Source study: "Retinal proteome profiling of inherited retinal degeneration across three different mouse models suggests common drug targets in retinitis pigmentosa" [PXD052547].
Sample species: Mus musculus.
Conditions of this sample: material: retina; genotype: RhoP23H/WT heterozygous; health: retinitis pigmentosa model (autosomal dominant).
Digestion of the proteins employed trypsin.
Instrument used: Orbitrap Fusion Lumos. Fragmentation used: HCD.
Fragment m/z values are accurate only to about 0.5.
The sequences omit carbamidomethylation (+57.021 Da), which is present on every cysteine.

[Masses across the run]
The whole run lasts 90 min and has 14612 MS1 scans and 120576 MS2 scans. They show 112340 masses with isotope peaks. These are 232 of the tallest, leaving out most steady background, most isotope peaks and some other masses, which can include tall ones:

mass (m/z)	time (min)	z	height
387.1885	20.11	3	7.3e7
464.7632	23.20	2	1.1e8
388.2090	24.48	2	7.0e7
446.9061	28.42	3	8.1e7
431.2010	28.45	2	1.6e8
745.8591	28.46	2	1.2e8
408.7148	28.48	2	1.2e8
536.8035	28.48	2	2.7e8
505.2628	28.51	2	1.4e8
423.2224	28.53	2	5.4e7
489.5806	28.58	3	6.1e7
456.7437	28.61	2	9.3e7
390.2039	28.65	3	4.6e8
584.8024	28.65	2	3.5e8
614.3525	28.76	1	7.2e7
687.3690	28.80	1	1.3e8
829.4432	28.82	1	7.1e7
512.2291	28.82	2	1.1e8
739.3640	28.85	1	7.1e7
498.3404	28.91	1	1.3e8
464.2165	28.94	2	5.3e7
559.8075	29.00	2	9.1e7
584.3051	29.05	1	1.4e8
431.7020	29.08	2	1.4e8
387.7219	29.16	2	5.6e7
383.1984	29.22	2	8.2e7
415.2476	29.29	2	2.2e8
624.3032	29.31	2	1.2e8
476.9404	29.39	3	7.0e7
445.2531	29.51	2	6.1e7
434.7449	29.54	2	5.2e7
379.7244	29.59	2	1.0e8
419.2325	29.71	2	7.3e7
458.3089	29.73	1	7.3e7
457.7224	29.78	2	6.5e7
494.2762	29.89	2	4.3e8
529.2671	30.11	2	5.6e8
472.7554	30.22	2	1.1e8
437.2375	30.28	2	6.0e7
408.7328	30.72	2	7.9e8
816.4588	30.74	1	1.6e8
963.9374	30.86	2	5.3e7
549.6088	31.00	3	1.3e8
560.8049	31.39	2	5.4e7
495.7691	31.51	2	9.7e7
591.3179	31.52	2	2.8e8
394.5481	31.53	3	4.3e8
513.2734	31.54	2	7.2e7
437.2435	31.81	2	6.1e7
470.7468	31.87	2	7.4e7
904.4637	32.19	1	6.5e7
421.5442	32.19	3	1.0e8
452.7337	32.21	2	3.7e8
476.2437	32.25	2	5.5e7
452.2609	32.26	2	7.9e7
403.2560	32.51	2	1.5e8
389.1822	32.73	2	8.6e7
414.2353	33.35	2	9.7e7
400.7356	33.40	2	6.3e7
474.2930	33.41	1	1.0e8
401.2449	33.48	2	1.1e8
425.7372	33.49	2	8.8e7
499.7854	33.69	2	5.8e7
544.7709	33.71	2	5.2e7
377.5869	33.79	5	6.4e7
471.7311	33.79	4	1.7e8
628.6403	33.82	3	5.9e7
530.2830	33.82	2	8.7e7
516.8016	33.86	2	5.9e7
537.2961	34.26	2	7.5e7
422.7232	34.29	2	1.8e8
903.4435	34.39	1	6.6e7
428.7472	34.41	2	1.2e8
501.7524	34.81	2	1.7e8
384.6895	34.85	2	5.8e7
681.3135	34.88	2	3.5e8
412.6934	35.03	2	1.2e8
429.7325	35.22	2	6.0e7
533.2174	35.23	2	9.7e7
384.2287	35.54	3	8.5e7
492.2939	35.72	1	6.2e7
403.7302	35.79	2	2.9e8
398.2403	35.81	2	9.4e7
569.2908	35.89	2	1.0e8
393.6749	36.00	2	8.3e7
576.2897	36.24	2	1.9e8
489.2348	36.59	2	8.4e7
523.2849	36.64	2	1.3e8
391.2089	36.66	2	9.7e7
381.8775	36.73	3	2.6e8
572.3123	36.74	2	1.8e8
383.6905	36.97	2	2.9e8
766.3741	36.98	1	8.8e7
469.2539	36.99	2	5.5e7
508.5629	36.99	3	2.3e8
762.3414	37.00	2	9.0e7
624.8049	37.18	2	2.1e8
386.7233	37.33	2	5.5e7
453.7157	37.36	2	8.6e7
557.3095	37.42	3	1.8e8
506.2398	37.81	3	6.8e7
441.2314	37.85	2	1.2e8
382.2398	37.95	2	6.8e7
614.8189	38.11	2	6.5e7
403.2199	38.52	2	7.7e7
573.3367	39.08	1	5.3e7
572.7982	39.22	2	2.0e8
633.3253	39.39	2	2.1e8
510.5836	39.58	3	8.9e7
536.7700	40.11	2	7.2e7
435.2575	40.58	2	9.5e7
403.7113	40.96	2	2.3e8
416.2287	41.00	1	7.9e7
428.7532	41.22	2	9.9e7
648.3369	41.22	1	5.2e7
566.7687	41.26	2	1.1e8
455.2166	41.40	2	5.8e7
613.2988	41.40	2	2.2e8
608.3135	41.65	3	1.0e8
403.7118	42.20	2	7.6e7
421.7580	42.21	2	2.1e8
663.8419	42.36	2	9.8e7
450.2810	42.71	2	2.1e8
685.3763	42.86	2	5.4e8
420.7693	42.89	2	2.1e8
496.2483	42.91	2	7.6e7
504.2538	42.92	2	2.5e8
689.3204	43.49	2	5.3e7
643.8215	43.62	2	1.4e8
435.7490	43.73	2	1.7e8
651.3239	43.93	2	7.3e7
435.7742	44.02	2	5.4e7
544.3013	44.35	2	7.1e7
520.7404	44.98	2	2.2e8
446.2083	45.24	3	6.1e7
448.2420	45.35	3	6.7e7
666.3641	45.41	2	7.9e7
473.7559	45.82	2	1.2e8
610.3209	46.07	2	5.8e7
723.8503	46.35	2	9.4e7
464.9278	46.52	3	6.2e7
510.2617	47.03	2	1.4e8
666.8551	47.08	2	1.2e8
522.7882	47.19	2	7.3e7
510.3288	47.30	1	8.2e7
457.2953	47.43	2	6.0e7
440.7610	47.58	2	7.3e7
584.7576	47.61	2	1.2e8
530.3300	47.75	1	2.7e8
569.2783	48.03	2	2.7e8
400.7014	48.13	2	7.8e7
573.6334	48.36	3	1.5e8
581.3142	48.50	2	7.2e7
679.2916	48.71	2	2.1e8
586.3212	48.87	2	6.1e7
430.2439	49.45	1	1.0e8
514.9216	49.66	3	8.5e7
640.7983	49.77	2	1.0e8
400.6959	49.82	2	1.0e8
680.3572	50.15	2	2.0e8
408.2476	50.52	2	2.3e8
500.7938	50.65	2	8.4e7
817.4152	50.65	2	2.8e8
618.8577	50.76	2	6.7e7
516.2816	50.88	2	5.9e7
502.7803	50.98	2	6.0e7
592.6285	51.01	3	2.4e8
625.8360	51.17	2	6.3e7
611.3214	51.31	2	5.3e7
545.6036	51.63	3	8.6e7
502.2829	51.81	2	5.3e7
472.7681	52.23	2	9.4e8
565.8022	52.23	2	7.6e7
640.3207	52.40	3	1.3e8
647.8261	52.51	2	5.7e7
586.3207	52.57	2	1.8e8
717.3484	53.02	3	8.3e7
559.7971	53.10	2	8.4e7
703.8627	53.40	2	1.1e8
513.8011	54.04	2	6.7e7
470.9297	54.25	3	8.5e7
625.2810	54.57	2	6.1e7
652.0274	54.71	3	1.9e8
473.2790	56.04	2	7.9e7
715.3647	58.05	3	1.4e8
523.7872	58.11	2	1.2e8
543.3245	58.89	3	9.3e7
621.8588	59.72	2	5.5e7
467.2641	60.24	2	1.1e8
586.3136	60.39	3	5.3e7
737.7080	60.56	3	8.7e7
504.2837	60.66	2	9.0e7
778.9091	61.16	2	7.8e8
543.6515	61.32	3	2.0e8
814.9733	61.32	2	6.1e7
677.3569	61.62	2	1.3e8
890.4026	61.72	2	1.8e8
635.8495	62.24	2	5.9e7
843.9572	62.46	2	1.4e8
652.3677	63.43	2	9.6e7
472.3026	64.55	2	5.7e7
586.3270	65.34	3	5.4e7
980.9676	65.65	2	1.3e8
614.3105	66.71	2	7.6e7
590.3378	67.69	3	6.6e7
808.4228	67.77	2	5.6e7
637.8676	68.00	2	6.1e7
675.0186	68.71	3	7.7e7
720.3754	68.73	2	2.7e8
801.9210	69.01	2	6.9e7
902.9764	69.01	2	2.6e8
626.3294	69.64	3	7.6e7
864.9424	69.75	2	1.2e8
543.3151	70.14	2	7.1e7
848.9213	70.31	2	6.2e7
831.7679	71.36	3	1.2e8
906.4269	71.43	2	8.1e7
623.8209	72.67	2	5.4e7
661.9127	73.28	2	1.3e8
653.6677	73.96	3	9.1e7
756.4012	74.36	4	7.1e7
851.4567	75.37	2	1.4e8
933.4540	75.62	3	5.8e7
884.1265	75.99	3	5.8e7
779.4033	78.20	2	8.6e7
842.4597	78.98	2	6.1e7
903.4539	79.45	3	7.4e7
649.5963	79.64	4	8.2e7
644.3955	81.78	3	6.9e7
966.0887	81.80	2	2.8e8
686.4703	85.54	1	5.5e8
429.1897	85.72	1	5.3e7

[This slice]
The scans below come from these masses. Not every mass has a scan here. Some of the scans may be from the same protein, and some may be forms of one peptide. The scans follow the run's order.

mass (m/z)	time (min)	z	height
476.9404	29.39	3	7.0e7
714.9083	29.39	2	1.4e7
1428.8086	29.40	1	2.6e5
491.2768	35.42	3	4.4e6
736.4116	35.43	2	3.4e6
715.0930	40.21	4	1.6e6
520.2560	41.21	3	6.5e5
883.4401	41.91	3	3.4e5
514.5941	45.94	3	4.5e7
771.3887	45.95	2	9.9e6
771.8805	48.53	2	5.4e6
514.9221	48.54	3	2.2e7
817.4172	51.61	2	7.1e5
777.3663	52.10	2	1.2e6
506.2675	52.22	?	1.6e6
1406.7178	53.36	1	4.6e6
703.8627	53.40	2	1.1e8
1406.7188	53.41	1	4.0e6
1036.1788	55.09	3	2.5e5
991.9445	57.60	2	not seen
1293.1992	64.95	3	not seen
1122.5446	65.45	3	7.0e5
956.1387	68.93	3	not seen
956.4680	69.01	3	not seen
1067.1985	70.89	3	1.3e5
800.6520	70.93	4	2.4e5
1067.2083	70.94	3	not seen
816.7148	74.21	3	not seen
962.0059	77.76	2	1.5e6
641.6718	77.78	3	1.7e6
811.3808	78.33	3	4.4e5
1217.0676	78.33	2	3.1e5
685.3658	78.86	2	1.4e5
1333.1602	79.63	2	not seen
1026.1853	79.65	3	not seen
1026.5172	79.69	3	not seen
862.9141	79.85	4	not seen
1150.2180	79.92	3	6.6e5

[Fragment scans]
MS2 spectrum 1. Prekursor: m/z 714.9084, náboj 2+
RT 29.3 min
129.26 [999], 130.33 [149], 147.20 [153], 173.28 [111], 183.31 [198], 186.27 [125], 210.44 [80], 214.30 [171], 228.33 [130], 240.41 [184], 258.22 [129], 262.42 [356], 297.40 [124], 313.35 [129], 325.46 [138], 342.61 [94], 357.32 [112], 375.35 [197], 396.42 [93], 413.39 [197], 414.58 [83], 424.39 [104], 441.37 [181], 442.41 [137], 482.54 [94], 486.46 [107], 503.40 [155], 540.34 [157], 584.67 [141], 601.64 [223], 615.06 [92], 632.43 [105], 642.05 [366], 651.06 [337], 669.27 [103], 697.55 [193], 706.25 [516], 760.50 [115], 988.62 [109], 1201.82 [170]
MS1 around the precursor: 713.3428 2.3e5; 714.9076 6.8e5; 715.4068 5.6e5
Assignment: KVNVVEQEKIDK
Confidence in the match: 0.99
Labelled peaks: y1-H2O (129.26) | precursor-H2O^2 (706.25) | b11^2 or y11-H2O^2 (642.05) | y2 (262.42) | y11^2 (651.06) | y10^2 (601.64) | y3 (375.35) | a4 (413.39) | b4 (441.37) | y10 (1201.82) | b5 (540.34) | y4 (503.40) | y1 (147.20) | b10^2 (584.67) | b2 (228.33) | y6 (760.50) | y3-H2O (357.32) | y8 (988.62) | y5 (632.43) | b4-NH3 (424.39)

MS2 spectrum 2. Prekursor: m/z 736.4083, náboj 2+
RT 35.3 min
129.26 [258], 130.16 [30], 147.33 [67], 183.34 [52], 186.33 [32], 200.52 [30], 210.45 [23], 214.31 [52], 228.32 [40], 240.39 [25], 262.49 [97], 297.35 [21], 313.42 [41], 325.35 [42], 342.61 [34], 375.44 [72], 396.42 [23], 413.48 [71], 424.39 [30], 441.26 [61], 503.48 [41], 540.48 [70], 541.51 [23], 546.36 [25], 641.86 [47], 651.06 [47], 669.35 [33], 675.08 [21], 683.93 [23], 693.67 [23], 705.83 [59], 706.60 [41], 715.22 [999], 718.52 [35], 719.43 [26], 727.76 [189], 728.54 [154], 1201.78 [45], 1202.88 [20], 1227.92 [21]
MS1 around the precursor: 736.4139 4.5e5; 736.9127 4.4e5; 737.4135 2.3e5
Compared with scan 1, the neutral mass is about 43.00 Da heavier. Recurring here: that scan's b2, b4, b5, y1, y2 and y3. Shifted by that mass: scan 1's y4 to 546.36.
Assignment: KVNVVEQEK[Carbamyl]IDK
Confidence in the match: 0.90
Labelled peaks: y1-H2O (129.26) | precursor-H2O^2 (727.76) | y2 (262.49) | y3 (375.44) | a4 (413.48) | b5 (540.48) | y1 (147.33) | b4 (441.26) | b3-NH3 (325.35) | b2 (228.32) | b4-NH3 (424.39) | a2 (200.52) | y4 (546.36) | b5+i (541.51) | b2-H2O (210.45) | y10-NH3 (1227.92)

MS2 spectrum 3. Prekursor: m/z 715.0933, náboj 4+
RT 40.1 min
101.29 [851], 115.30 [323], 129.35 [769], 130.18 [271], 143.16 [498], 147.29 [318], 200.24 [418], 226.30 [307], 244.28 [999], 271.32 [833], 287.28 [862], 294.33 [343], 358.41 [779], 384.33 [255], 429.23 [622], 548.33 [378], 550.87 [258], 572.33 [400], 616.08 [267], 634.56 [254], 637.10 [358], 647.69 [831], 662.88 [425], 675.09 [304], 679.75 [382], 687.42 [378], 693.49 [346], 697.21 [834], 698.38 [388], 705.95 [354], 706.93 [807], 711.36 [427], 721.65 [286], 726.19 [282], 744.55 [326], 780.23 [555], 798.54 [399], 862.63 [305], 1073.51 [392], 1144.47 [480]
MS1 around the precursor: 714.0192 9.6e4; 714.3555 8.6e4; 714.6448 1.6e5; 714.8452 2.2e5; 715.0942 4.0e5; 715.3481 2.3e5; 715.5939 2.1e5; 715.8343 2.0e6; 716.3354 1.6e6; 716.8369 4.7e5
Assignment: AAQPPTETAESSQAEEEKDAVDEAKPK selected as M+1
Confidence in the match: 0.90
Labelled peaks: y2 (244.28) | b3 (271.32) | y14^2 (780.23) | b2 (143.16) | y5 (572.33) | y6 (687.42) | y13^2 (744.55) | a2 (115.30) | y1 (147.29) | y2-H2O (226.30) | y20^3 (721.65) | y10^2 (550.87)

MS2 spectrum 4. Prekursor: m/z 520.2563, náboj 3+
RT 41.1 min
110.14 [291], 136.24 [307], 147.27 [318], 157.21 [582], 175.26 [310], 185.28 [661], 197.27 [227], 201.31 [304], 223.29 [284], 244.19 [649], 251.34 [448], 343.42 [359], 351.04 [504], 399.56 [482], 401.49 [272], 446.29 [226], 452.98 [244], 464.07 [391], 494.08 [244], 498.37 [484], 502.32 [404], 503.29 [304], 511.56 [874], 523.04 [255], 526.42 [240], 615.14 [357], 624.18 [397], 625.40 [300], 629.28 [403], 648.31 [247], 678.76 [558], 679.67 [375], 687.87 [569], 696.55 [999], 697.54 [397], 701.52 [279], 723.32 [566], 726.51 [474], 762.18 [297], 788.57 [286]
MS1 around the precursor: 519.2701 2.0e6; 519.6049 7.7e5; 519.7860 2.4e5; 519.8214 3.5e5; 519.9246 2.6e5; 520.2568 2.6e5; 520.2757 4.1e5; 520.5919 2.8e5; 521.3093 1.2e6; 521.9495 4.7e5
Assignment: LAQSN[Deamidated]GWGVM[Oxidation]VSHR
Confidence in the match: 0.95
Labelled peaks: b2 (185.28) | a2 or y1-H2O (157.21) | y12^2 (687.87) | y13^2 (723.32) | y4 (498.37) | y3 or b8-H2O^2 (399.56) | y11^2 (624.18) | y1 (175.26) | Imm-H (110.14) | y7^2 (401.49) | y9^2 (523.04)

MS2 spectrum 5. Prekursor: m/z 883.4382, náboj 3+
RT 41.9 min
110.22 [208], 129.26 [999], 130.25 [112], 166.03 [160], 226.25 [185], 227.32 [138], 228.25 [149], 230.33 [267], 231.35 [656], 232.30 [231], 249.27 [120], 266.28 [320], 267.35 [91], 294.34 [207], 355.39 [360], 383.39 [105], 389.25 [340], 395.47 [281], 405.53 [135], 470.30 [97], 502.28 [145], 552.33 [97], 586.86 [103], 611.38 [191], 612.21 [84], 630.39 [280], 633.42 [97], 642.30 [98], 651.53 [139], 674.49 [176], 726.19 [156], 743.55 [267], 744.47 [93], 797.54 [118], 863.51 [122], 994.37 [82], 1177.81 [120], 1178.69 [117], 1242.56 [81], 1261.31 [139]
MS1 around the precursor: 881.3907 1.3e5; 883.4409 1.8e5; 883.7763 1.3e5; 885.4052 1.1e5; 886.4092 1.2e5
Assignment: KPYQLIAQDNEPEKPVADSETKM[Oxidation] selected as M+1
Confidence in the match: 0.50
Alternatives: KPYQLIAQDN[Deamidated]EPEKPVADSETKM[Oxidation] - 0.25; KPYQLIAQ[Deamidated]DNEPEKPVADSETKM[Oxidation] - 0.10
Labelled peaks (top candidate): b3 (389.25) | y3 (395.47) | b5 (630.39) | b6 (743.55) | y2 (294.34) | y5 (611.38) | b2 (226.25) | y12^2 (674.49) | y1 (166.03) | y6 (726.19) | b21^2 (1177.81) | y7 or b7-NH3 (797.54) | b6+i (744.47) | y5+i (612.21)

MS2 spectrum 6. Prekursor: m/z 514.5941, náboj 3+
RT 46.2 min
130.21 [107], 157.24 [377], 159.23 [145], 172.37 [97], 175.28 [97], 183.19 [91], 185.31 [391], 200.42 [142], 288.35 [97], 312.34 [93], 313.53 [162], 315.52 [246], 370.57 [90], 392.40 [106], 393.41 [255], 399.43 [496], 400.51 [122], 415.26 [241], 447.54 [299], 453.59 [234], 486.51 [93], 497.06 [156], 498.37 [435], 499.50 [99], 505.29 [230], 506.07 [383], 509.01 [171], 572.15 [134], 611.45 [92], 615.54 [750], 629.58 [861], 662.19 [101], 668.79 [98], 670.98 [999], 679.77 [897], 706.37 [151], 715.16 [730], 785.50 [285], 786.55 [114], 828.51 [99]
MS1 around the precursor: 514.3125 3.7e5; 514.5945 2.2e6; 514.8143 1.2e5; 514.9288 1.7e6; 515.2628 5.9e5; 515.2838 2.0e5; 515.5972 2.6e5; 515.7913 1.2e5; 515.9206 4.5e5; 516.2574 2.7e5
Against scan 4, this peptide measures about 16.99 Da lighter. Recurring here: scan 4's b2, y1 and y4. Moved by the same mass, divided by the ion's charge: that scan's y7^2 to 393.41, y11^2 to 615.54, y12^2 to 679.77, y13^2 to 715.16.
Assignment: LAQSNGWGVMVSHR
Confidence in the match: 0.99
Labelled peaks: y12^2 (679.77) | y5 (629.58) | y11^2 (615.54) | y13^2 (715.16) | y3 (399.43) | y4 (498.37) | b2 (185.31) | a2 or y1-H2O (157.24) | y7 (785.50) | y7^2 (393.41) | y5^2 (315.52) | y12^3 (453.59) | precursor-H2O^3 (509.01) | b3 (313.53) | Imm-W (159.23) | y3^2 (200.42) | y10^2 (572.15) | y7+i (786.55) | y4+i (499.50) | y1 (175.28) | y8^2 or a5 (486.51) | y2 (312.34) | y5-H2O (611.45) | b7-H2O^2 (370.57)

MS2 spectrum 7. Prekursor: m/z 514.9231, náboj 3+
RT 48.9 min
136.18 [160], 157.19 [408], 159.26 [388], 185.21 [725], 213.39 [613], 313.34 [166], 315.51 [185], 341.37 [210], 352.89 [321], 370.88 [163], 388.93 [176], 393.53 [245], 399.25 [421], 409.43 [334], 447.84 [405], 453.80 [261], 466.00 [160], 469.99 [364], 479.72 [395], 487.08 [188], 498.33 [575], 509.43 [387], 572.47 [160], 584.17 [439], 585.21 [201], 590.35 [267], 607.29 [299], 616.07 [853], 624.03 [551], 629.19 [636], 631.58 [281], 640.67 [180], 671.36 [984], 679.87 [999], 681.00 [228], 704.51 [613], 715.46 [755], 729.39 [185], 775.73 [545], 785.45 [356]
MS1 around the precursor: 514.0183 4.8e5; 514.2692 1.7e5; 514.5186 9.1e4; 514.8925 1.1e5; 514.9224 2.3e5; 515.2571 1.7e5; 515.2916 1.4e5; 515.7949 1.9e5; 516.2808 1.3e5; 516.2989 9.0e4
Against scan 6, this peptide measures about 0.99 Da heavier. Recurring here: that scan's y3, y4, y7, y7^2, y10^2, y12^2, y12^3 and y13^2.
Assignment: LAQSN[Deamidated]GWGVMVSHR
Confidence in the match: 0.90
Labelled peaks: y12^2 (679.87) | y11^2 (616.07) | y13^2 (715.46) | b2 (185.21) | y4 (498.33) | y3 (399.25) | a2 or y1-H2O (157.19) | Imm-W (159.26) | y7 (785.45) | y12^3 (453.80) | y7^2 (393.53) | b3 (313.34) | b7-H2O^2 (370.88) | y10^2 (572.47)

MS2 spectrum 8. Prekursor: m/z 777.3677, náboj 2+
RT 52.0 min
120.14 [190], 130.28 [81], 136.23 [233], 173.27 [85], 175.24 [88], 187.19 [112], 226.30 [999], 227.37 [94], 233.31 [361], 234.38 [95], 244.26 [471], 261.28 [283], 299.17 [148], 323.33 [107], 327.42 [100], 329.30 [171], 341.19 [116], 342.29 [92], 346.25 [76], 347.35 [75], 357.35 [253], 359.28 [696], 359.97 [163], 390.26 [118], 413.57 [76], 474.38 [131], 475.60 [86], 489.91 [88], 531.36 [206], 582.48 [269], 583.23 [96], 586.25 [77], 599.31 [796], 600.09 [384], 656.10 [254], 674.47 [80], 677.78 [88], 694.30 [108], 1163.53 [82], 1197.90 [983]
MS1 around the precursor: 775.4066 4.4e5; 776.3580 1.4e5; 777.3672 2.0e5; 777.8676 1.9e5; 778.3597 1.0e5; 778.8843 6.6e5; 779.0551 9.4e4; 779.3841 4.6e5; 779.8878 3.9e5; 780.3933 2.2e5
Assignment: GSVLPQDYYGDPSR
Confidence in the match: 0.99
Labelled peaks: b3-H2O (226.30) | y10^2 (599.31) | y3 (359.28) | b3 (244.26) | b6 (582.48) | y11^2 (656.10) | b4 (357.35) | Imm-Y (136.23) | y5 (531.36) | a4 (329.30) | y4 (474.38) | y6 (694.30) | y1 (175.24)

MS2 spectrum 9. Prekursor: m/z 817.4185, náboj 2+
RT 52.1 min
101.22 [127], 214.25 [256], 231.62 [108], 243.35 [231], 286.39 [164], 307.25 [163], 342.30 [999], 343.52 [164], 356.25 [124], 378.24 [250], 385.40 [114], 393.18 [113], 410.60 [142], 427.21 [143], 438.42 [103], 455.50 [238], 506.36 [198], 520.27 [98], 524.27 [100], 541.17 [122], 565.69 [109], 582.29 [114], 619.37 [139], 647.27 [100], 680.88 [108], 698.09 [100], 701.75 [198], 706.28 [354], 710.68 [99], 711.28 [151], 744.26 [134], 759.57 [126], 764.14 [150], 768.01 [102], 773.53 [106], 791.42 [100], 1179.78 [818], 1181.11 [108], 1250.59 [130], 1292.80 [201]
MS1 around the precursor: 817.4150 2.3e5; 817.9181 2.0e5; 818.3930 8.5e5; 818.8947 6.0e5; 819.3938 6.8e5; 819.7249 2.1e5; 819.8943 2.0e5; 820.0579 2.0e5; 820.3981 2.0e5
Assignment: VNQIGSVTESLQACK
Confidence in the match: 0.65
Alternatives: VNQIGSVTESIQACK - 0.35
The I/L forms fit the peaks equally well.
Labelled peaks (top candidate): b3 (342.30) | y11 (1179.78) | y6 (706.28) | b2 (214.25) | y3 (378.24) | b4 (455.50) | y12 (1292.80) | y4 (506.36) | y2 (307.25) | y13^2 (711.28) | y5 (619.37) | b4-NH3 (438.42) | y14^2 (768.01) | y12^2 (647.27)

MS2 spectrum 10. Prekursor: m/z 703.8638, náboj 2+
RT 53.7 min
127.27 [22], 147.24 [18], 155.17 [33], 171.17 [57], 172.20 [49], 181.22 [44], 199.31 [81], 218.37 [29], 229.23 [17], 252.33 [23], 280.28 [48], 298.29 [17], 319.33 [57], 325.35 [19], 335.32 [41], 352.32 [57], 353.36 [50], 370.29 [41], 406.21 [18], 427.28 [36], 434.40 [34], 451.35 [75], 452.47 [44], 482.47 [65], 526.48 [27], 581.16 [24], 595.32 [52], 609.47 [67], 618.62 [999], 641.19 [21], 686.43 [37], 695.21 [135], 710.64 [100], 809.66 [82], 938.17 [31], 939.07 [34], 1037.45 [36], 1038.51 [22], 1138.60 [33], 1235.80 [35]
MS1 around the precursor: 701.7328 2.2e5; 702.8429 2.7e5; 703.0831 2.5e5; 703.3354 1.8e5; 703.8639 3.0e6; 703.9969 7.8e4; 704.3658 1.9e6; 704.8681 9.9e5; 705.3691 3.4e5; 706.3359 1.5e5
Assignment: GNPTVEVDLYTAK
Confidence in the match: 0.99
Labelled peaks: y11^2 (618.62) | precursor-H2O^2 (695.21) | y6 (710.64) | y7 (809.66) | b5-H2O (451.35) | y4 (482.47) | b4-H2O (352.32) | y3 (319.33) | y5 (595.32) | b4 (370.29) | y11 (1235.80) | y10 (1138.60) | b2-NH3 (155.17) | y2 (218.37) | b3-NH3 (252.33) | y1 (147.24)

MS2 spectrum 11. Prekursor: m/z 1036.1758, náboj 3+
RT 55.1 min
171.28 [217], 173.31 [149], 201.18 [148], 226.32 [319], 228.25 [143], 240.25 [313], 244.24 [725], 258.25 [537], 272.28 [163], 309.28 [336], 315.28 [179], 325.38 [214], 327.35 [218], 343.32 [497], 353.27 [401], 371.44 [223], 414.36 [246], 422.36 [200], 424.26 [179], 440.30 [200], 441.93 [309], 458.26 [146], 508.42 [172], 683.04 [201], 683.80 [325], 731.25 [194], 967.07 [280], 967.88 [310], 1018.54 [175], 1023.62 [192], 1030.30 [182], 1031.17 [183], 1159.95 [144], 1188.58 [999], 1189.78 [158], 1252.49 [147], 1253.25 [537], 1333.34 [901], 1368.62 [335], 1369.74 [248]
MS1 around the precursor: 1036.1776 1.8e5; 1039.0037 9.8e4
Assignment: VASLACEGEQ[Deamidated]QPDTRPEDLPGATPQTLPK
Confidence in the match: 0.55
Alternatives: VASLACEGEQQ[Deamidated]PDTRPEDLPGATPQTLPK - 0.25
The fragments leave the site open.
Labelled peaks (top candidate): y22^2 (1188.58) | y24^2 (1333.34) | y2 (244.24) | b3 (258.25) | y23^2 (1253.25) | b4-H2O (353.27) | y25^2 or b13-H2O (1368.62) | y6 or y13^2 (683.80) | y2-H2O (226.32) | b3-H2O (240.25) | y18^2 (967.07) | a5 (414.36) | b4 (371.44) | b2 (171.28) | y4-H2O (440.30) | y19^2 (1031.17) | precursor-H2O^3 (1030.30) | b5-H2O (424.26) | a10 (1018.54) | y4 (458.26) | y21^2 (1159.95)

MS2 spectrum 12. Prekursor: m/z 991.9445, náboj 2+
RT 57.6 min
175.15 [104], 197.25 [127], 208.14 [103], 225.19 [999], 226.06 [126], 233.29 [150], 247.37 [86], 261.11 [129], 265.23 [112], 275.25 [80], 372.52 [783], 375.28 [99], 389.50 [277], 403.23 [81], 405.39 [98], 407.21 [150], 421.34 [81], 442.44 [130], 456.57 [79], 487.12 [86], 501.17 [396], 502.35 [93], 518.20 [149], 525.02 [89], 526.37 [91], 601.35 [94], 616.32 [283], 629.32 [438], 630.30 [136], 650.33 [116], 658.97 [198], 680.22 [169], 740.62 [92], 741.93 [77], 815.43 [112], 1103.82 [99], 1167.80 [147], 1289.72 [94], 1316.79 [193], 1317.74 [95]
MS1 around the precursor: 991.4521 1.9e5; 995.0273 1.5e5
Assignment: SHFEQWGTLTDCVVM[Oxidation]R selected as M+1
Confidence in the match: 0.80
Alternatives: SHFEQ[Deamidated]WGTLTDCVVM[Oxidation]R - 0.05
The extra dalton could be deamidation or an isotope peak.
Labelled peaks (top candidate): b2 (225.19) | b3 (372.52) | b5 (629.32) | b4 (501.17) | y5 (680.22) | y10 (1167.80) | b5+i (630.30) | a2 (197.25) | b6 (815.43) | y1 (175.15) | a5 (601.35) | y3 (421.34) | y3-H2O (403.23)

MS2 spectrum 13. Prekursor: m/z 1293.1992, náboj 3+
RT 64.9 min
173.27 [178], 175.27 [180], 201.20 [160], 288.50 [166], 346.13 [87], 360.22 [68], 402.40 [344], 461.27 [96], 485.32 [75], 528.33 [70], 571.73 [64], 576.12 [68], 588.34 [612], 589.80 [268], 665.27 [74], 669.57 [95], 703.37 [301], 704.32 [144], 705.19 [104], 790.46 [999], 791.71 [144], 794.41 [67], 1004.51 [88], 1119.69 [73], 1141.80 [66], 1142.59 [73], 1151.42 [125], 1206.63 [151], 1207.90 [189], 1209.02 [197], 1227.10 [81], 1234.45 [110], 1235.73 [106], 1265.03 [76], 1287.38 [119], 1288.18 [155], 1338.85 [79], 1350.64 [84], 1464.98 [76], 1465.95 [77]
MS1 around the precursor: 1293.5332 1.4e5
Assignment: TVAQQHEEDGIEEEDDDDDEIDDDDTISDWNLR selected as M+1
Confidence in the match: 0.90
Labelled peaks: y6 (790.46) | y4 (588.34) | y3 (402.40) | y5 (703.37) | y1 (175.27) | a2 (173.27) | y2 (288.50) | b2 (201.20) | y5+i (704.32) | y10 (1234.45) | b12^2 (669.57) | y8 (1004.51) | b6 (665.27) | y9 (1119.69) | b5 (528.33) | b7 (794.41)

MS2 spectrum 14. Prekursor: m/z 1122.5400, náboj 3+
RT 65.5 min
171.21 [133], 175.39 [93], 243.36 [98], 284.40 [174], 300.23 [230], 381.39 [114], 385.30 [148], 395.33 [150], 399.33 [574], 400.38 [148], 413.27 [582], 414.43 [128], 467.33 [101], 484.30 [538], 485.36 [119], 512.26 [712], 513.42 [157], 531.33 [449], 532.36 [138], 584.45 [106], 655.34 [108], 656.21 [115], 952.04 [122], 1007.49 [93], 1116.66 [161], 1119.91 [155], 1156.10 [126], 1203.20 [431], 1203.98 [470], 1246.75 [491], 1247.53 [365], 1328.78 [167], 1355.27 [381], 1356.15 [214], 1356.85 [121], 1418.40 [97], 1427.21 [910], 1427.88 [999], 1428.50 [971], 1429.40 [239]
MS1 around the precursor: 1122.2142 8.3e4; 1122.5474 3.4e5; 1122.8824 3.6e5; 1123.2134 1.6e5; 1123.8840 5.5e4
Assignment: LGIEVPTYSPNSSQVYNDICERPVDSTPAR selected as M+1
Confidence in the match: 0.45
Alternatives: LGIEVPTYSPNSSQVYN[Deamidated]DICERPVDSTPAR - 0.15; LGIEVPTYSPN[Deamidated]SSQVYNDICERPVDSTPAR - 0.10; LGIEVPTYSPNSSQ[Deamidated]VYNDICERPVDSTPAR - 0.10
Labelled peaks (top candidate): y25^2 (1427.21) | b5 (512.26) | b4 (413.27) | a5 (484.30) | y22^2 (1246.75) | y5 (531.33) | y21^2 (1203.20) | b3 (284.40) | precursor-H2O^3 (1116.66) | b5+i (513.42) | b20^2 (1119.91) | b4-H2O (395.33) | a4 (385.30) | y5+i (532.36) | b2 (171.21) | b4+i (414.43) | y25^3 (952.04) | y1 (175.39)

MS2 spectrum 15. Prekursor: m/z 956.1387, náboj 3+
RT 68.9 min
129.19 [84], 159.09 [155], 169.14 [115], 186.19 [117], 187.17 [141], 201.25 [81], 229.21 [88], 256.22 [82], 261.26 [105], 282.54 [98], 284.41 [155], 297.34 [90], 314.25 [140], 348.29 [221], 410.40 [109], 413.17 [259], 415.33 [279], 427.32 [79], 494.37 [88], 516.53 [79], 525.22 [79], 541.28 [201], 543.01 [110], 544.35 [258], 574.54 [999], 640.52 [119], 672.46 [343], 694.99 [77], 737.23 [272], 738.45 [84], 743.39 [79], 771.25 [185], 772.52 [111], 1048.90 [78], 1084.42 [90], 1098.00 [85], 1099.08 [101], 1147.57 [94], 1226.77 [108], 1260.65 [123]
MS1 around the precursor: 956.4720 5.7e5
Assignment: MPWEQVQGQLPALQDTGHLYPESGGK
Confidence in the match: 0.99
Labelled peaks: y6 (574.54) | b5 (672.46) | b3 (415.33) | y7 (737.23) | b4 (544.35) | y4 (348.29) | b6 (771.25) | Imm-W (159.09) | y2-NH3 (187.17) | y12 (1260.65) | y2-H2O (186.19) | b9^2 (543.01) | y23^2 (1226.77) | y3 (261.26) | b9 (1084.42) | b2 (229.21) | y9^2 (494.37) | y21^2 (1098.00) | y1-H2O (129.19) | a2 (201.25) | y15^3 (525.22) | y20^2 (1048.90) | y13^2 (694.99)

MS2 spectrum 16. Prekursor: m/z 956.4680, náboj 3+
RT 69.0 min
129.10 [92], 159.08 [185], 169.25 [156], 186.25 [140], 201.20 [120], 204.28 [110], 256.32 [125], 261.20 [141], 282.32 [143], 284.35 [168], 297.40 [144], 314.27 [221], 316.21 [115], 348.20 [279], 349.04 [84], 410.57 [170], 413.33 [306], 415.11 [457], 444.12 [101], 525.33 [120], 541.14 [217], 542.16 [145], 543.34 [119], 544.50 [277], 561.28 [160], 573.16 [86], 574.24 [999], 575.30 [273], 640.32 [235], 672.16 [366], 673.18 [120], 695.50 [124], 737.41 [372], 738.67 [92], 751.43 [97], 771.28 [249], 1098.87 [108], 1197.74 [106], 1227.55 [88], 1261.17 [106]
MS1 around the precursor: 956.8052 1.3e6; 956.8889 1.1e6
Assignment: MPWEQVQGQLPALQDTGHLYPESGGK selected as M+1
Confidence in the match: 0.80
Labelled peaks: y6 (574.24) | b3 (415.11) | y7 (737.41) | b5 (672.16) | y4 (348.20) | y6+i (575.30) | b6 (771.28) | Imm-W (159.08) | y3 (261.20) | b5+i (673.18) | a2 (201.20) | y2 (204.28) | b10 (1197.74) | y14^2 (751.43) | y1-H2O (129.10)

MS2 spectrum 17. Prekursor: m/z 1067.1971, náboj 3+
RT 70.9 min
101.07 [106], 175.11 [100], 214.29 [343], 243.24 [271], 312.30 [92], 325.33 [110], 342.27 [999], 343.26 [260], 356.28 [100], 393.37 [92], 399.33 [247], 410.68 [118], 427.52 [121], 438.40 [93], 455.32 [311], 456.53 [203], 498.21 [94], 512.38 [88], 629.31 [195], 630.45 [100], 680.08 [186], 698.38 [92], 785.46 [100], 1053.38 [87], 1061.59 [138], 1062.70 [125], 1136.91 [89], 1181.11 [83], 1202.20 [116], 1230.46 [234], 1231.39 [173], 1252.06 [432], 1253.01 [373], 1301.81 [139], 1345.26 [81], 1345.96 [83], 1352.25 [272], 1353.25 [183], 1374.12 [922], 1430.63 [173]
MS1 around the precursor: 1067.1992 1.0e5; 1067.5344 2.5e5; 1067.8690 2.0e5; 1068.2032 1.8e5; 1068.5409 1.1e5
Assignment: VNQIGSVTESLQACK[Carbamyl]LAQSNGWGVMVSHR
Confidence in the match: 0.25
Alternatives: VNQIGSVTESIQACK[Carbamyl]LAQSNGWGVMVSHR - 0.10
The I/L forms fit the peaks equally well.
Labelled peaks (top candidate): b3 (342.27) | y22^2 (1252.06) | b2 (214.29) | b4 (455.32) | y3 (399.33) | y5 (629.31) | precursor-H2O^3 (1061.59) | y5+i (630.45) | y7 (785.46) | y1 (175.11) | y4 (498.21) | b4-NH3 (438.40) | y7^2 (393.37) | y2 (312.30) | b7 (698.38) | y20^2 (1136.91) | b5 (512.38)

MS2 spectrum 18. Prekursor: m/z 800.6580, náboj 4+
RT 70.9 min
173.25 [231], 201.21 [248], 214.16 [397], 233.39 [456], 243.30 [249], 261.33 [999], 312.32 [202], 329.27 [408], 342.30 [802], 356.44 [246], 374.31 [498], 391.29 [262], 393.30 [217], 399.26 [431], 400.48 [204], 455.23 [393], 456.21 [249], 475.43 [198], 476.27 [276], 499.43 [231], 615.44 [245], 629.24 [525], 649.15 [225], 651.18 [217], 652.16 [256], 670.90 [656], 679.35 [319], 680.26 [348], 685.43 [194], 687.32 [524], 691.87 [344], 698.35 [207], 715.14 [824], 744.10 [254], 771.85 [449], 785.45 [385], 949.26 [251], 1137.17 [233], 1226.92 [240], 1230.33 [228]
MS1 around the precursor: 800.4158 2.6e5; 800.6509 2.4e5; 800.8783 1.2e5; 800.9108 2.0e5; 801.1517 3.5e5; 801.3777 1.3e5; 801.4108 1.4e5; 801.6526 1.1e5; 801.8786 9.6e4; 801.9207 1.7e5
Assignment: VNQIGSVTESLQACK[Carbamyl]LAQSNGWGVMVSHR
Confidence in the match: 0.25
Alternatives: VNQIGSVTESIQACK[Carbamyl]LAQSNGWGVMVSHR - 0.10
The I/L forms fit the peaks equally well.
Labelled peaks (top candidate): y13^2 (715.14) | b3 (342.30) | y5 (629.24) | y14^2 (771.85) | y3 (399.26) | b2 (214.16) | b4 (455.23) | y7 (785.45) | y12^2 (679.35) | y11^2 (615.44) | y7^2 (393.30) | b7 (698.35) | y2 (312.32)

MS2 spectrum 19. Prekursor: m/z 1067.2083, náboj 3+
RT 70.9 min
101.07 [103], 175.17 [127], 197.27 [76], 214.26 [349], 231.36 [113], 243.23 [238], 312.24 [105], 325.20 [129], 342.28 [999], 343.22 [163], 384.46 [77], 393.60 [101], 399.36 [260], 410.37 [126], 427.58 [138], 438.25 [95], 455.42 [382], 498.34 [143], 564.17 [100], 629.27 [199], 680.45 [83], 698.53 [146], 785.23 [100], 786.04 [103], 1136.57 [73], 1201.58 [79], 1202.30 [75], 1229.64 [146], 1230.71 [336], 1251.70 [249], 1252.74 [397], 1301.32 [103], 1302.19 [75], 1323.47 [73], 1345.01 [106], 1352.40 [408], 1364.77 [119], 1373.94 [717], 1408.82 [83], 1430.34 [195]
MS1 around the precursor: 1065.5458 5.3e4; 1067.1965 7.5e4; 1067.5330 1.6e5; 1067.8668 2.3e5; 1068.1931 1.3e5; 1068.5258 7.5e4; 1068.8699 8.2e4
Compared with scan 6, the neutral mass is about 1657.84 Da heavier. Recurring here: that scan's y1, y2, y3, y4, y5 and y7^2.
Assignment: VNQIGSVTESLQACK[Carbamyl]LAQSNGWGVMVSHR
Confidence in the match: 0.55
Alternatives: VNQIGSVTESIQACK[Carbamyl]LAQSNGWGVMVSHR - 0.20
The I/L forms fit the peaks equally well.
Labelled peaks (top candidate): b3 (342.28) | b4 (455.42) | b2 (214.26) | y3 (399.36) | y22^2 (1251.70) | y5 (629.27) | b7 (698.53) | y11 (1229.64) | y4 (498.34) | b3-NH3 (325.20) | y1 (175.17) | y24^2 (1345.01) | y2 (312.24) | y23^2 (1301.32) | y7^2 (393.60) | b4-NH3 (438.25) | b7-H2O (680.45) | y21^2 (1201.58) | y7-H2O^2 (384.46) | b2-NH3 (197.27) | y20^2 (1136.57)

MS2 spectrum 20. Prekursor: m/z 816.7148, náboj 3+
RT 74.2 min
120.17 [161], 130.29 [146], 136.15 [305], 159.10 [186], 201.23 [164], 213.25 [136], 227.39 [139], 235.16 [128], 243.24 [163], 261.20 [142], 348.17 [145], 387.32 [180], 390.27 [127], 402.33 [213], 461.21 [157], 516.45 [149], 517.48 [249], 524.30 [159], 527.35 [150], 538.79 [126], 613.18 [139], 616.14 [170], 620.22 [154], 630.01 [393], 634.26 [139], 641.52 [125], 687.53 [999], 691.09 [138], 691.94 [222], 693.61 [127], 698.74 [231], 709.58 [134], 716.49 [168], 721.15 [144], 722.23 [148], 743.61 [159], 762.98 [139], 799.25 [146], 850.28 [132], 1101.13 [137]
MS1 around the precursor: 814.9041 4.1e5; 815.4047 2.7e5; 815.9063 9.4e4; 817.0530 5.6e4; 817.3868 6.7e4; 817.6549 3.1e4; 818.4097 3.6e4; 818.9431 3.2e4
Assignment: IM[Oxidation]EAMVASPECLSYYGLDNIR
Confidence in the match: 0.90
Labelled peaks: y6 or y11^2 (687.53) | Imm-Y (136.15) | y4 (517.48) | y3 (402.33) | b2-H2O (243.24) | b4 (461.21) | b2 (261.20) | b13-H2O^2 (709.58) | y7 (850.28) | b3 (390.27)

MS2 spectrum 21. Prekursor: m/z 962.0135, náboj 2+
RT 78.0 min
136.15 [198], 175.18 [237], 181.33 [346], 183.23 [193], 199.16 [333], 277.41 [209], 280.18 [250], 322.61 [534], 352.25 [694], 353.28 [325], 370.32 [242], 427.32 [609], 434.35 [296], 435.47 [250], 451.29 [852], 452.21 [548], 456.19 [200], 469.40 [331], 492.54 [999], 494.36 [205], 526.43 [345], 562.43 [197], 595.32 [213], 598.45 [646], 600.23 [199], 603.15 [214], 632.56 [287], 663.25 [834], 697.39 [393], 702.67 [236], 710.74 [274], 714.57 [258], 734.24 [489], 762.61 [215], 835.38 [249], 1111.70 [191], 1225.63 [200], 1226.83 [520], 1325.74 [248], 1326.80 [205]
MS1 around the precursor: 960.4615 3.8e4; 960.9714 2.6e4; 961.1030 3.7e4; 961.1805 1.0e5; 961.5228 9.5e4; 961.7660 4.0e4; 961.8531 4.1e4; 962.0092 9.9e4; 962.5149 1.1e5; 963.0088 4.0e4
Relative to scan 10, this peptide measures about 516.30 Da heavier. Recurring here: that scan's b4. Shifted by that mass: scan 10's y3 to 835.38 (y7 here), y5 to 1111.70 (y9 here), y6 to 1226.83 (y10 here), y7 to 1325.74 (y11 here).
Assignment: GNPTVEVDLYTAK[Carbamyl]GLFR
Confidence in the match: 0.90
Labelled peaks: y4 (492.54) | b5-H2O (451.29) | y5 or y11^2 (663.25) | b4-H2O (352.25) | b6 (598.45) | y2 (322.61) | y10 (1226.83) | b7 (697.39) | b5 (469.40) | y7 (835.38) | y11 (1325.74) | b4 (370.32) | y1 (175.18) | y11+i (1326.80) | Imm-Y (136.15) | y9 (1111.70)

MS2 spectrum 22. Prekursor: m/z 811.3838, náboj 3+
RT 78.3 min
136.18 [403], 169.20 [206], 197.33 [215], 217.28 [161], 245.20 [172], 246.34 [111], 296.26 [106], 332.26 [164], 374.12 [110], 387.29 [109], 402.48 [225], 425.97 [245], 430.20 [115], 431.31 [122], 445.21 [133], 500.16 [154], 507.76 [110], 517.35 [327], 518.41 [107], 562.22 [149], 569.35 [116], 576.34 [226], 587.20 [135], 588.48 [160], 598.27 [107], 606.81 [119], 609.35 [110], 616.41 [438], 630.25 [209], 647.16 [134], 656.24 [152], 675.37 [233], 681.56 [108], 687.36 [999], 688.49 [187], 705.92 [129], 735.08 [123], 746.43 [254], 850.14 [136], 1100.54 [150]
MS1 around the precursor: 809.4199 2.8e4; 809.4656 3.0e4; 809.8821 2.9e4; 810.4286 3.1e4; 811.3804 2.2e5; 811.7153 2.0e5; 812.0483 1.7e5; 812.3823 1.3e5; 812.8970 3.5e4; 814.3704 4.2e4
Compared with scan 20, the neutral mass is about 15.99 Da lighter. The peaks in common include that scan's y4. Moved by the same mass: scan 20's b2 to 245.20, b4 to 445.21.
Assignment: IMEAMVASPECLSYYGLDNIR
Confidence in the match: 0.99
Labelled peaks: y6 or y11^2 (687.36) | Imm-Y (136.18) | y4 (517.35) | b7 (746.43) | y7^2 (425.97) | b6 (675.37) | b5 (576.34) | b2 (245.20) | a2 (217.28) | y9 (1100.54) | b4 (445.21) | y4+i (518.41)

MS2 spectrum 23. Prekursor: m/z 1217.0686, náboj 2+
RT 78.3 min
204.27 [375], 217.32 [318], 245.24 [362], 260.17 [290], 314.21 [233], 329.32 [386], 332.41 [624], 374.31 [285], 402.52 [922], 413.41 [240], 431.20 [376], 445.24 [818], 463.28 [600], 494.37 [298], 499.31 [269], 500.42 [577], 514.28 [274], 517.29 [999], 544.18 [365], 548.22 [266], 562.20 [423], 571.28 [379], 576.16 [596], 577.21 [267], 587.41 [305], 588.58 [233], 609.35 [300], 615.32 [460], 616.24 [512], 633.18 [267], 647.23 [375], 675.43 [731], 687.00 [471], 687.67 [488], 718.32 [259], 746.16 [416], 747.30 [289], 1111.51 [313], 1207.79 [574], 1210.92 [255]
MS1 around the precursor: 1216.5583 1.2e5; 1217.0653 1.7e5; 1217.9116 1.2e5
Assignment: VSCLGVTDDGM[Oxidation]AVATGSWDSFLK selected as M+1
Confidence in the match: 0.90
Labelled peaks: b5 (517.29) | precursor-H2O^2 (1207.79) | b6 (616.24) | y10 (1111.51) | y5 (609.35) | y4 (494.37) | y2 (260.17) | b5-H2O (499.31)

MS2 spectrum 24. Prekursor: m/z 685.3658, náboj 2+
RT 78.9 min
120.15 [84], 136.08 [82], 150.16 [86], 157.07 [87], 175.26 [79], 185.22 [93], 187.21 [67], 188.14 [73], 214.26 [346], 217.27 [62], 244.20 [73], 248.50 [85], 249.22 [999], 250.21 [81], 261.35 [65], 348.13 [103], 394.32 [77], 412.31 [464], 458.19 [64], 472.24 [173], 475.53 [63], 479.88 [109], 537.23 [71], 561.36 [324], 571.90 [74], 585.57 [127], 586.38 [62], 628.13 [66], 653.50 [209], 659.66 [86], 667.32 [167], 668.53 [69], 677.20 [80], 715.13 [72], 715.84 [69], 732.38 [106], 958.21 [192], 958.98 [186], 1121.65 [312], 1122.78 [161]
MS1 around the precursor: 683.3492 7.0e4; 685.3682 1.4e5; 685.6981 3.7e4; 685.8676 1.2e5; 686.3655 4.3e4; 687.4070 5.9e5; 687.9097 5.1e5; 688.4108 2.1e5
Assignment: TM[Oxidation]YPEFLALLR
Confidence in the match: 0.99
Labelled peaks: b2 (249.22) | b3 (412.31) | y9^2 (561.36) | y9 (1121.65) | y4 (472.24) | y9+i (1122.78) | y5 (585.57) | y8^2 (479.88) | y6 (732.38) | y1-H2O (157.07) | Imm-F (120.15) | Imm-Y (136.08) | y1 (175.26) | b3-H2O (394.32) | y5+i (586.38)

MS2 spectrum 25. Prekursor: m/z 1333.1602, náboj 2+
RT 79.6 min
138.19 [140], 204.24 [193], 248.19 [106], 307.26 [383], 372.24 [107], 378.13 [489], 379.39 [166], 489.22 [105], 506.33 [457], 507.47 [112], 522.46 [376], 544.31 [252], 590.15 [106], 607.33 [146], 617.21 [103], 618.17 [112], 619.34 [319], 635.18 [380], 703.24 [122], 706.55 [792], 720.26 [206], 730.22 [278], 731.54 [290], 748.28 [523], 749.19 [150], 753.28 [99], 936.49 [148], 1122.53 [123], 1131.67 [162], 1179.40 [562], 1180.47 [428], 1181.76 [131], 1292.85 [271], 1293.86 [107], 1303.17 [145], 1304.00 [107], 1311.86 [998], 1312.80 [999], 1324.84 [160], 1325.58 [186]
Assignment: SCNCLLLK[Carbamyl]VNQIGSVTESLQACK
Confidence in the match: 0.90
Labelled peaks: y6 (706.55) | y11 (1179.40) | b6 (748.28) | y3 (378.13) | y4 (506.33) | y11+i (1180.47) | y2 (307.26) | b5 (635.18) | b4 (522.46) | y5 (619.34) | b6-NH3 (731.54) | b6-H2O (730.22) | y12 (1292.85) | a6 (720.26) | b9 (1131.67) | b6+i (749.19) | y8 (936.49) | a5 (607.33) | y10 (1122.53) | y4+i (507.47) | b5-NH3 (618.17) | y12+i (1293.86) | b2 (248.19) | y4-NH3 (489.22) | b5-H2O (617.21)

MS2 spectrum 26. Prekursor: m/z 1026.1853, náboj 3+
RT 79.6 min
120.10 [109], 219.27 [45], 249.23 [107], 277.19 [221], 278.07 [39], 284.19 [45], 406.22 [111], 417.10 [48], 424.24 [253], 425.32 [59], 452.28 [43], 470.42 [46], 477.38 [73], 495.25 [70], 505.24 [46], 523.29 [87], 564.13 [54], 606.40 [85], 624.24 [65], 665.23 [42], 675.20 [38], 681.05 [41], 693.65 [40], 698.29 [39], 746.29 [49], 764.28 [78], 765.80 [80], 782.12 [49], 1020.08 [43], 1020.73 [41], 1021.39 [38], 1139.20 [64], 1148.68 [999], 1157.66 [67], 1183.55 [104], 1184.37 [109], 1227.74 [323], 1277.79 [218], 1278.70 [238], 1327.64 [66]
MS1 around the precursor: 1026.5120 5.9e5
Assignment: EFFVTSAPWSVIDQQAIHPELNGATYR
Confidence in the match: 0.90
Labelled peaks: b3 (424.24) | b2 (277.19) | y23^2 (1277.79) | b3-H2O (406.22) | Imm-F (120.10) | a2 (249.23) | y21^2 (1183.55) | b4 (523.29) | b5-H2O (606.40) | y20^3 (765.80) | a4 (495.25) | y10 (1157.66) | b5 (624.24) | y20-H2O^2 (1139.20) | b3+i (425.32) | b4-H2O (505.24) | y5^2 (284.19)

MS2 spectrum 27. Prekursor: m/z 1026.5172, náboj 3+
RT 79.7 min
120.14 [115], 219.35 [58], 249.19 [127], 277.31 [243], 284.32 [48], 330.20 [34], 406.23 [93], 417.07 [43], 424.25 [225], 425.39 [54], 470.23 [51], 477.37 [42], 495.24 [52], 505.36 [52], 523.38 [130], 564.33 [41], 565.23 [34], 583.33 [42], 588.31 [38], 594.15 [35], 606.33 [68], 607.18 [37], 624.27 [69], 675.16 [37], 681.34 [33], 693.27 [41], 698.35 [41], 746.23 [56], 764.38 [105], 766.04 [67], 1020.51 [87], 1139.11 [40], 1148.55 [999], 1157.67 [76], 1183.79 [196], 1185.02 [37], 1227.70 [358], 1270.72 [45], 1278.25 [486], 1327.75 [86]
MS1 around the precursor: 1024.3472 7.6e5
Assignment: EFFVTSAPWSVIDQ[Deamidated]QAIHPELNGATYR
Confidence in the match: 0.40
Alternatives: EFFVTSAPWSVIDQQ[Deamidated]AIHPELNGATYR - 0.35; EFFVTSAPWSVIDQQAIHPELNGATYR selected as M+1 - 0.05
Labelled peaks (top candidate): y20^2 (1148.55) | y23^2 (1278.25) | y22^2 (1227.70) | b2 (277.31) | b3 (424.25) | b4 (523.38) | a2 (249.19) | Imm-F (120.14) | b7-H2O (764.38) | b3-H2O (406.23) | y9 (1020.51) | y24^2 (1327.75) | y10 (1157.67) | b5 (624.27) | b5-H2O (606.33) | b3+i (425.39) | a4 (495.24) | b4-H2O (505.36) | y5^2 (284.32) | y11 (1270.72) | b6-H2O (693.27) | y6 (681.34)

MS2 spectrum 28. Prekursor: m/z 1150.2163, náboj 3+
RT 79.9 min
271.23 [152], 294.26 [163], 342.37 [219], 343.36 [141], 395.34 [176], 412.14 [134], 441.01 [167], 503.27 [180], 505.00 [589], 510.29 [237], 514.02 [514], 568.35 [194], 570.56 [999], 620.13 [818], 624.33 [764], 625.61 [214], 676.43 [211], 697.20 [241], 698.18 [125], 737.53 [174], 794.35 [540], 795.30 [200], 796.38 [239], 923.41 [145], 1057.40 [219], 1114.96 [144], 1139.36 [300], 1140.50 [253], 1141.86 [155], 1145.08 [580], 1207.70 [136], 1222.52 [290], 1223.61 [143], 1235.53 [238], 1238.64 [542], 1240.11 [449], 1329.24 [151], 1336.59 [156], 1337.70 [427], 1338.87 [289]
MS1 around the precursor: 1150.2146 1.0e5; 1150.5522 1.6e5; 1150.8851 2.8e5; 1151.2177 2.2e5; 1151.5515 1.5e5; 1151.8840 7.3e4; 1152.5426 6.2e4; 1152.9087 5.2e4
Assignment: NRAPEEVTELVLDNCLCVNGEIEGLNDTFK
Confidence in the match: 0.99
Labelled peaks: b10^2 (570.56) | b11^2 (620.13) | y5 (624.33) | b11 (1238.64) | y7 (794.35) | b9^2 (514.02) | b10 (1139.36) | y11 (1222.52) | b10+i (1140.50) | b6 (697.20) | b7 (796.38) | y4 (510.29) | b18^2 (1057.40) | b3 (342.37) | b12^2 (676.43) | y7+i (795.30) | b5 (568.35) | y3 (395.34) | y6 (737.53) | y2 (294.26) | y12 (1336.59) | b2 (271.23) | y8 (923.41) | y11+i (1223.61) | b6+i (698.18)

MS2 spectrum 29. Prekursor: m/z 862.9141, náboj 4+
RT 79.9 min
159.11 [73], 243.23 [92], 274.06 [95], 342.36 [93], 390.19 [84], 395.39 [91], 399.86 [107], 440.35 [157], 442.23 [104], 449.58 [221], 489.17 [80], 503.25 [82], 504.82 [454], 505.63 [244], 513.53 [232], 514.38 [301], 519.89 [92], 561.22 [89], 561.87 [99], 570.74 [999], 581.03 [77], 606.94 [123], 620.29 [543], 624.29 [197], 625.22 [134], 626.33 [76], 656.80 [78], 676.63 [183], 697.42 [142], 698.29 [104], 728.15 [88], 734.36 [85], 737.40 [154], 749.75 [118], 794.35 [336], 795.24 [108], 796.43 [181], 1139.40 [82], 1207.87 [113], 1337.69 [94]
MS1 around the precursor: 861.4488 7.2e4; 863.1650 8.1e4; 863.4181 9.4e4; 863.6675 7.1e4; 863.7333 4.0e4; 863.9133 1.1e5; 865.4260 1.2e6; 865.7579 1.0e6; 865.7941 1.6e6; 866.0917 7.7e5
The same neutral mass as scan 28, in a different charge state and at about the same time. Shared peaks include that scan's b7, b10^2, b11^2, b12^2, y3, y5, y6 and y7.
Assignment: NRAPEEVTELVLDNCLCVNGEIEGLNDTFK
Confidence in the match: 0.90
Labelled peaks: b10^2 (570.74) | b11^2 (620.29) | b9-H2O^2 (504.82) | y7 (794.35) | b8^2 (449.58) | y5 (624.29) | b12^2 (676.63) | b7 (796.43) | y6 (737.40) | b6 (697.42) | y7+i (795.24) | a2 (243.23) | y3 (395.39) | b13^2 (734.36)

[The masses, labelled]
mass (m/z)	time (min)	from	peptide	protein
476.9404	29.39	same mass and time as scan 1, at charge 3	KVNVVEQEKIDK	Eno1
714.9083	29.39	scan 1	KVNVVEQEKIDK	Eno1
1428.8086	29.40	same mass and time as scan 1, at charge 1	KVNVVEQEKIDK	Eno1
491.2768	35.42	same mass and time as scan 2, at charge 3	KVNVVEQEK[Carbamyl]IDK	Eno1
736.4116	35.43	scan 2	KVNVVEQEK[Carbamyl]IDK	Eno1
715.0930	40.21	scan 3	AAQPPTETAESSQAEEEKDAVDEAKPK selected as M+1	Gap43
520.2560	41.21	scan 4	LAQSN[Deamidated]GWGVM[Oxidation]VSHR	Eno1 (or a close relative)
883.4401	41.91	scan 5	KPYQLIAQDNEPEKPVADSETKM[Oxidation] selected as M+1 (modification uncertain)	Slc1a3
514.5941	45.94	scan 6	LAQSNGWGVMVSHR	Eno1 (or a close relative)
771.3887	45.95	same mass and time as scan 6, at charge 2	LAQSNGWGVMVSHR	Eno1 (or a close relative)
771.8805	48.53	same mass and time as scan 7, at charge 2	LAQSN[Deamidated]GWGVMVSHR	Eno1 (or a close relative)
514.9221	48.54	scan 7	LAQSN[Deamidated]GWGVMVSHR	Eno1 (or a close relative)
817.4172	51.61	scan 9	VNQIGSVTESLQACK (I or L uncertain)	Eno1 (or a close relative)
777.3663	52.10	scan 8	GSVLPQDYYGDPSR	Ctbp2 (or a close relative)
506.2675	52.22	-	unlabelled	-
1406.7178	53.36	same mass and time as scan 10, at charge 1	GNPTVEVDLYTAK	Eno1 (or a close relative)
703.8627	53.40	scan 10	GNPTVEVDLYTAK	Eno1 (or a close relative)
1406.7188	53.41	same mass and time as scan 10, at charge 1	GNPTVEVDLYTAK	Eno1 (or a close relative)
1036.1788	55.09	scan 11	VASLACEGEQ[Deamidated]QPDTRPEDLPGATPQTLPK (site uncertain)	Pclo
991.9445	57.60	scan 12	SHFEQWGTLTDCVVM[Oxidation]R selected as M+1 (uncertain)	Hnrnpa1
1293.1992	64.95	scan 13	TVAQQHEEDGIEEEDDDDDEIDDDDTISDWNLR selected as M+1	Tnpo1
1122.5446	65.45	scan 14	LGIEVPTYSPNSSQVYNDICERPVDSTPAR selected as M+1 (modification uncertain)	Ctbp2
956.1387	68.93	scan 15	MPWEQVQGQLPALQDTGHLYPESGGK	Ctbp2 (or a close relative)
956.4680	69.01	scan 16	MPWEQVQGQLPALQDTGHLYPESGGK selected as M+1 (uncertain)	Ctbp2 (or a close relative), if the peptide is right
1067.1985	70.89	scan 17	VNQIGSVTESLQACK[Carbamyl]LAQSNGWGVMVSHR (only a guess)	Eno1 (or a close relative), if the peptide is right
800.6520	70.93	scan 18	VNQIGSVTESLQACK[Carbamyl]LAQSNGWGVMVSHR (only a guess)	Eno1 (or a close relative), if the peptide is right
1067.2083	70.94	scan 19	VNQIGSVTESLQACK[Carbamyl]LAQSNGWGVMVSHR (uncertain)	Eno1 (or a close relative), if the peptide is right
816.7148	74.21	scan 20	IM[Oxidation]EAMVASPECLSYYGLDNIR	Scgb2b7
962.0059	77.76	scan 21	GNPTVEVDLYTAK[Carbamyl]GLFR	Eno1 (or a close relative)
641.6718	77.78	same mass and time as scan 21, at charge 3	GNPTVEVDLYTAK[Carbamyl]GLFR	Eno1 (or a close relative)
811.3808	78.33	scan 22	IMEAMVASPECLSYYGLDNIR	Scgb2b7
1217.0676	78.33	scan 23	VSCLGVTDDGM[Oxidation]AVATGSWDSFLK selected as M+1	Gnb1 (or a close relative)
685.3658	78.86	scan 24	TM[Oxidation]YPEFLALLR	Ctbp2
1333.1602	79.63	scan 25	SCNCLLLK[Carbamyl]VNQIGSVTESLQACK	Eno1
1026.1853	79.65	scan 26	EFFVTSAPWSVIDQQAIHPELNGATYR	Ctbp2 (or a close relative)
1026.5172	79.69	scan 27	EFFVTSAPWSVIDQ[Deamidated]QAIHPELNGATYR (modification uncertain)	Ctbp2 (or a close relative)
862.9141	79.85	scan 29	NRAPEEVTELVLDNCLCVNGEIEGLNDTFK	Anp32e
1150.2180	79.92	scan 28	NRAPEEVTELVLDNCLCVNGEIEGLNDTFK	Anp32e

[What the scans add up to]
- Scans 1, 2, 4, 6, 7, 9, 10, 21 and 25: 6 peptides of Alpha-enolase (Eno1, P17182). These scans cover residues 16-32, 81-92 and 336-372 of its 434 residues. 4 of the peptides could also come from a close relative. Scans 17, 18 and 19 may belong here too.
- Scans 8, 14, 15, 24, 26 and 27: 5 peptides of Isoform 2 of C-terminal-binding protein 2 (Ctbp2, P56546-2). These scans cover residues 95-108, 138-163, 190-219, 282-292 and 903-929 of its 988 residues. 3 of the peptides could also come from a close relative. Scan 16 may belong here too.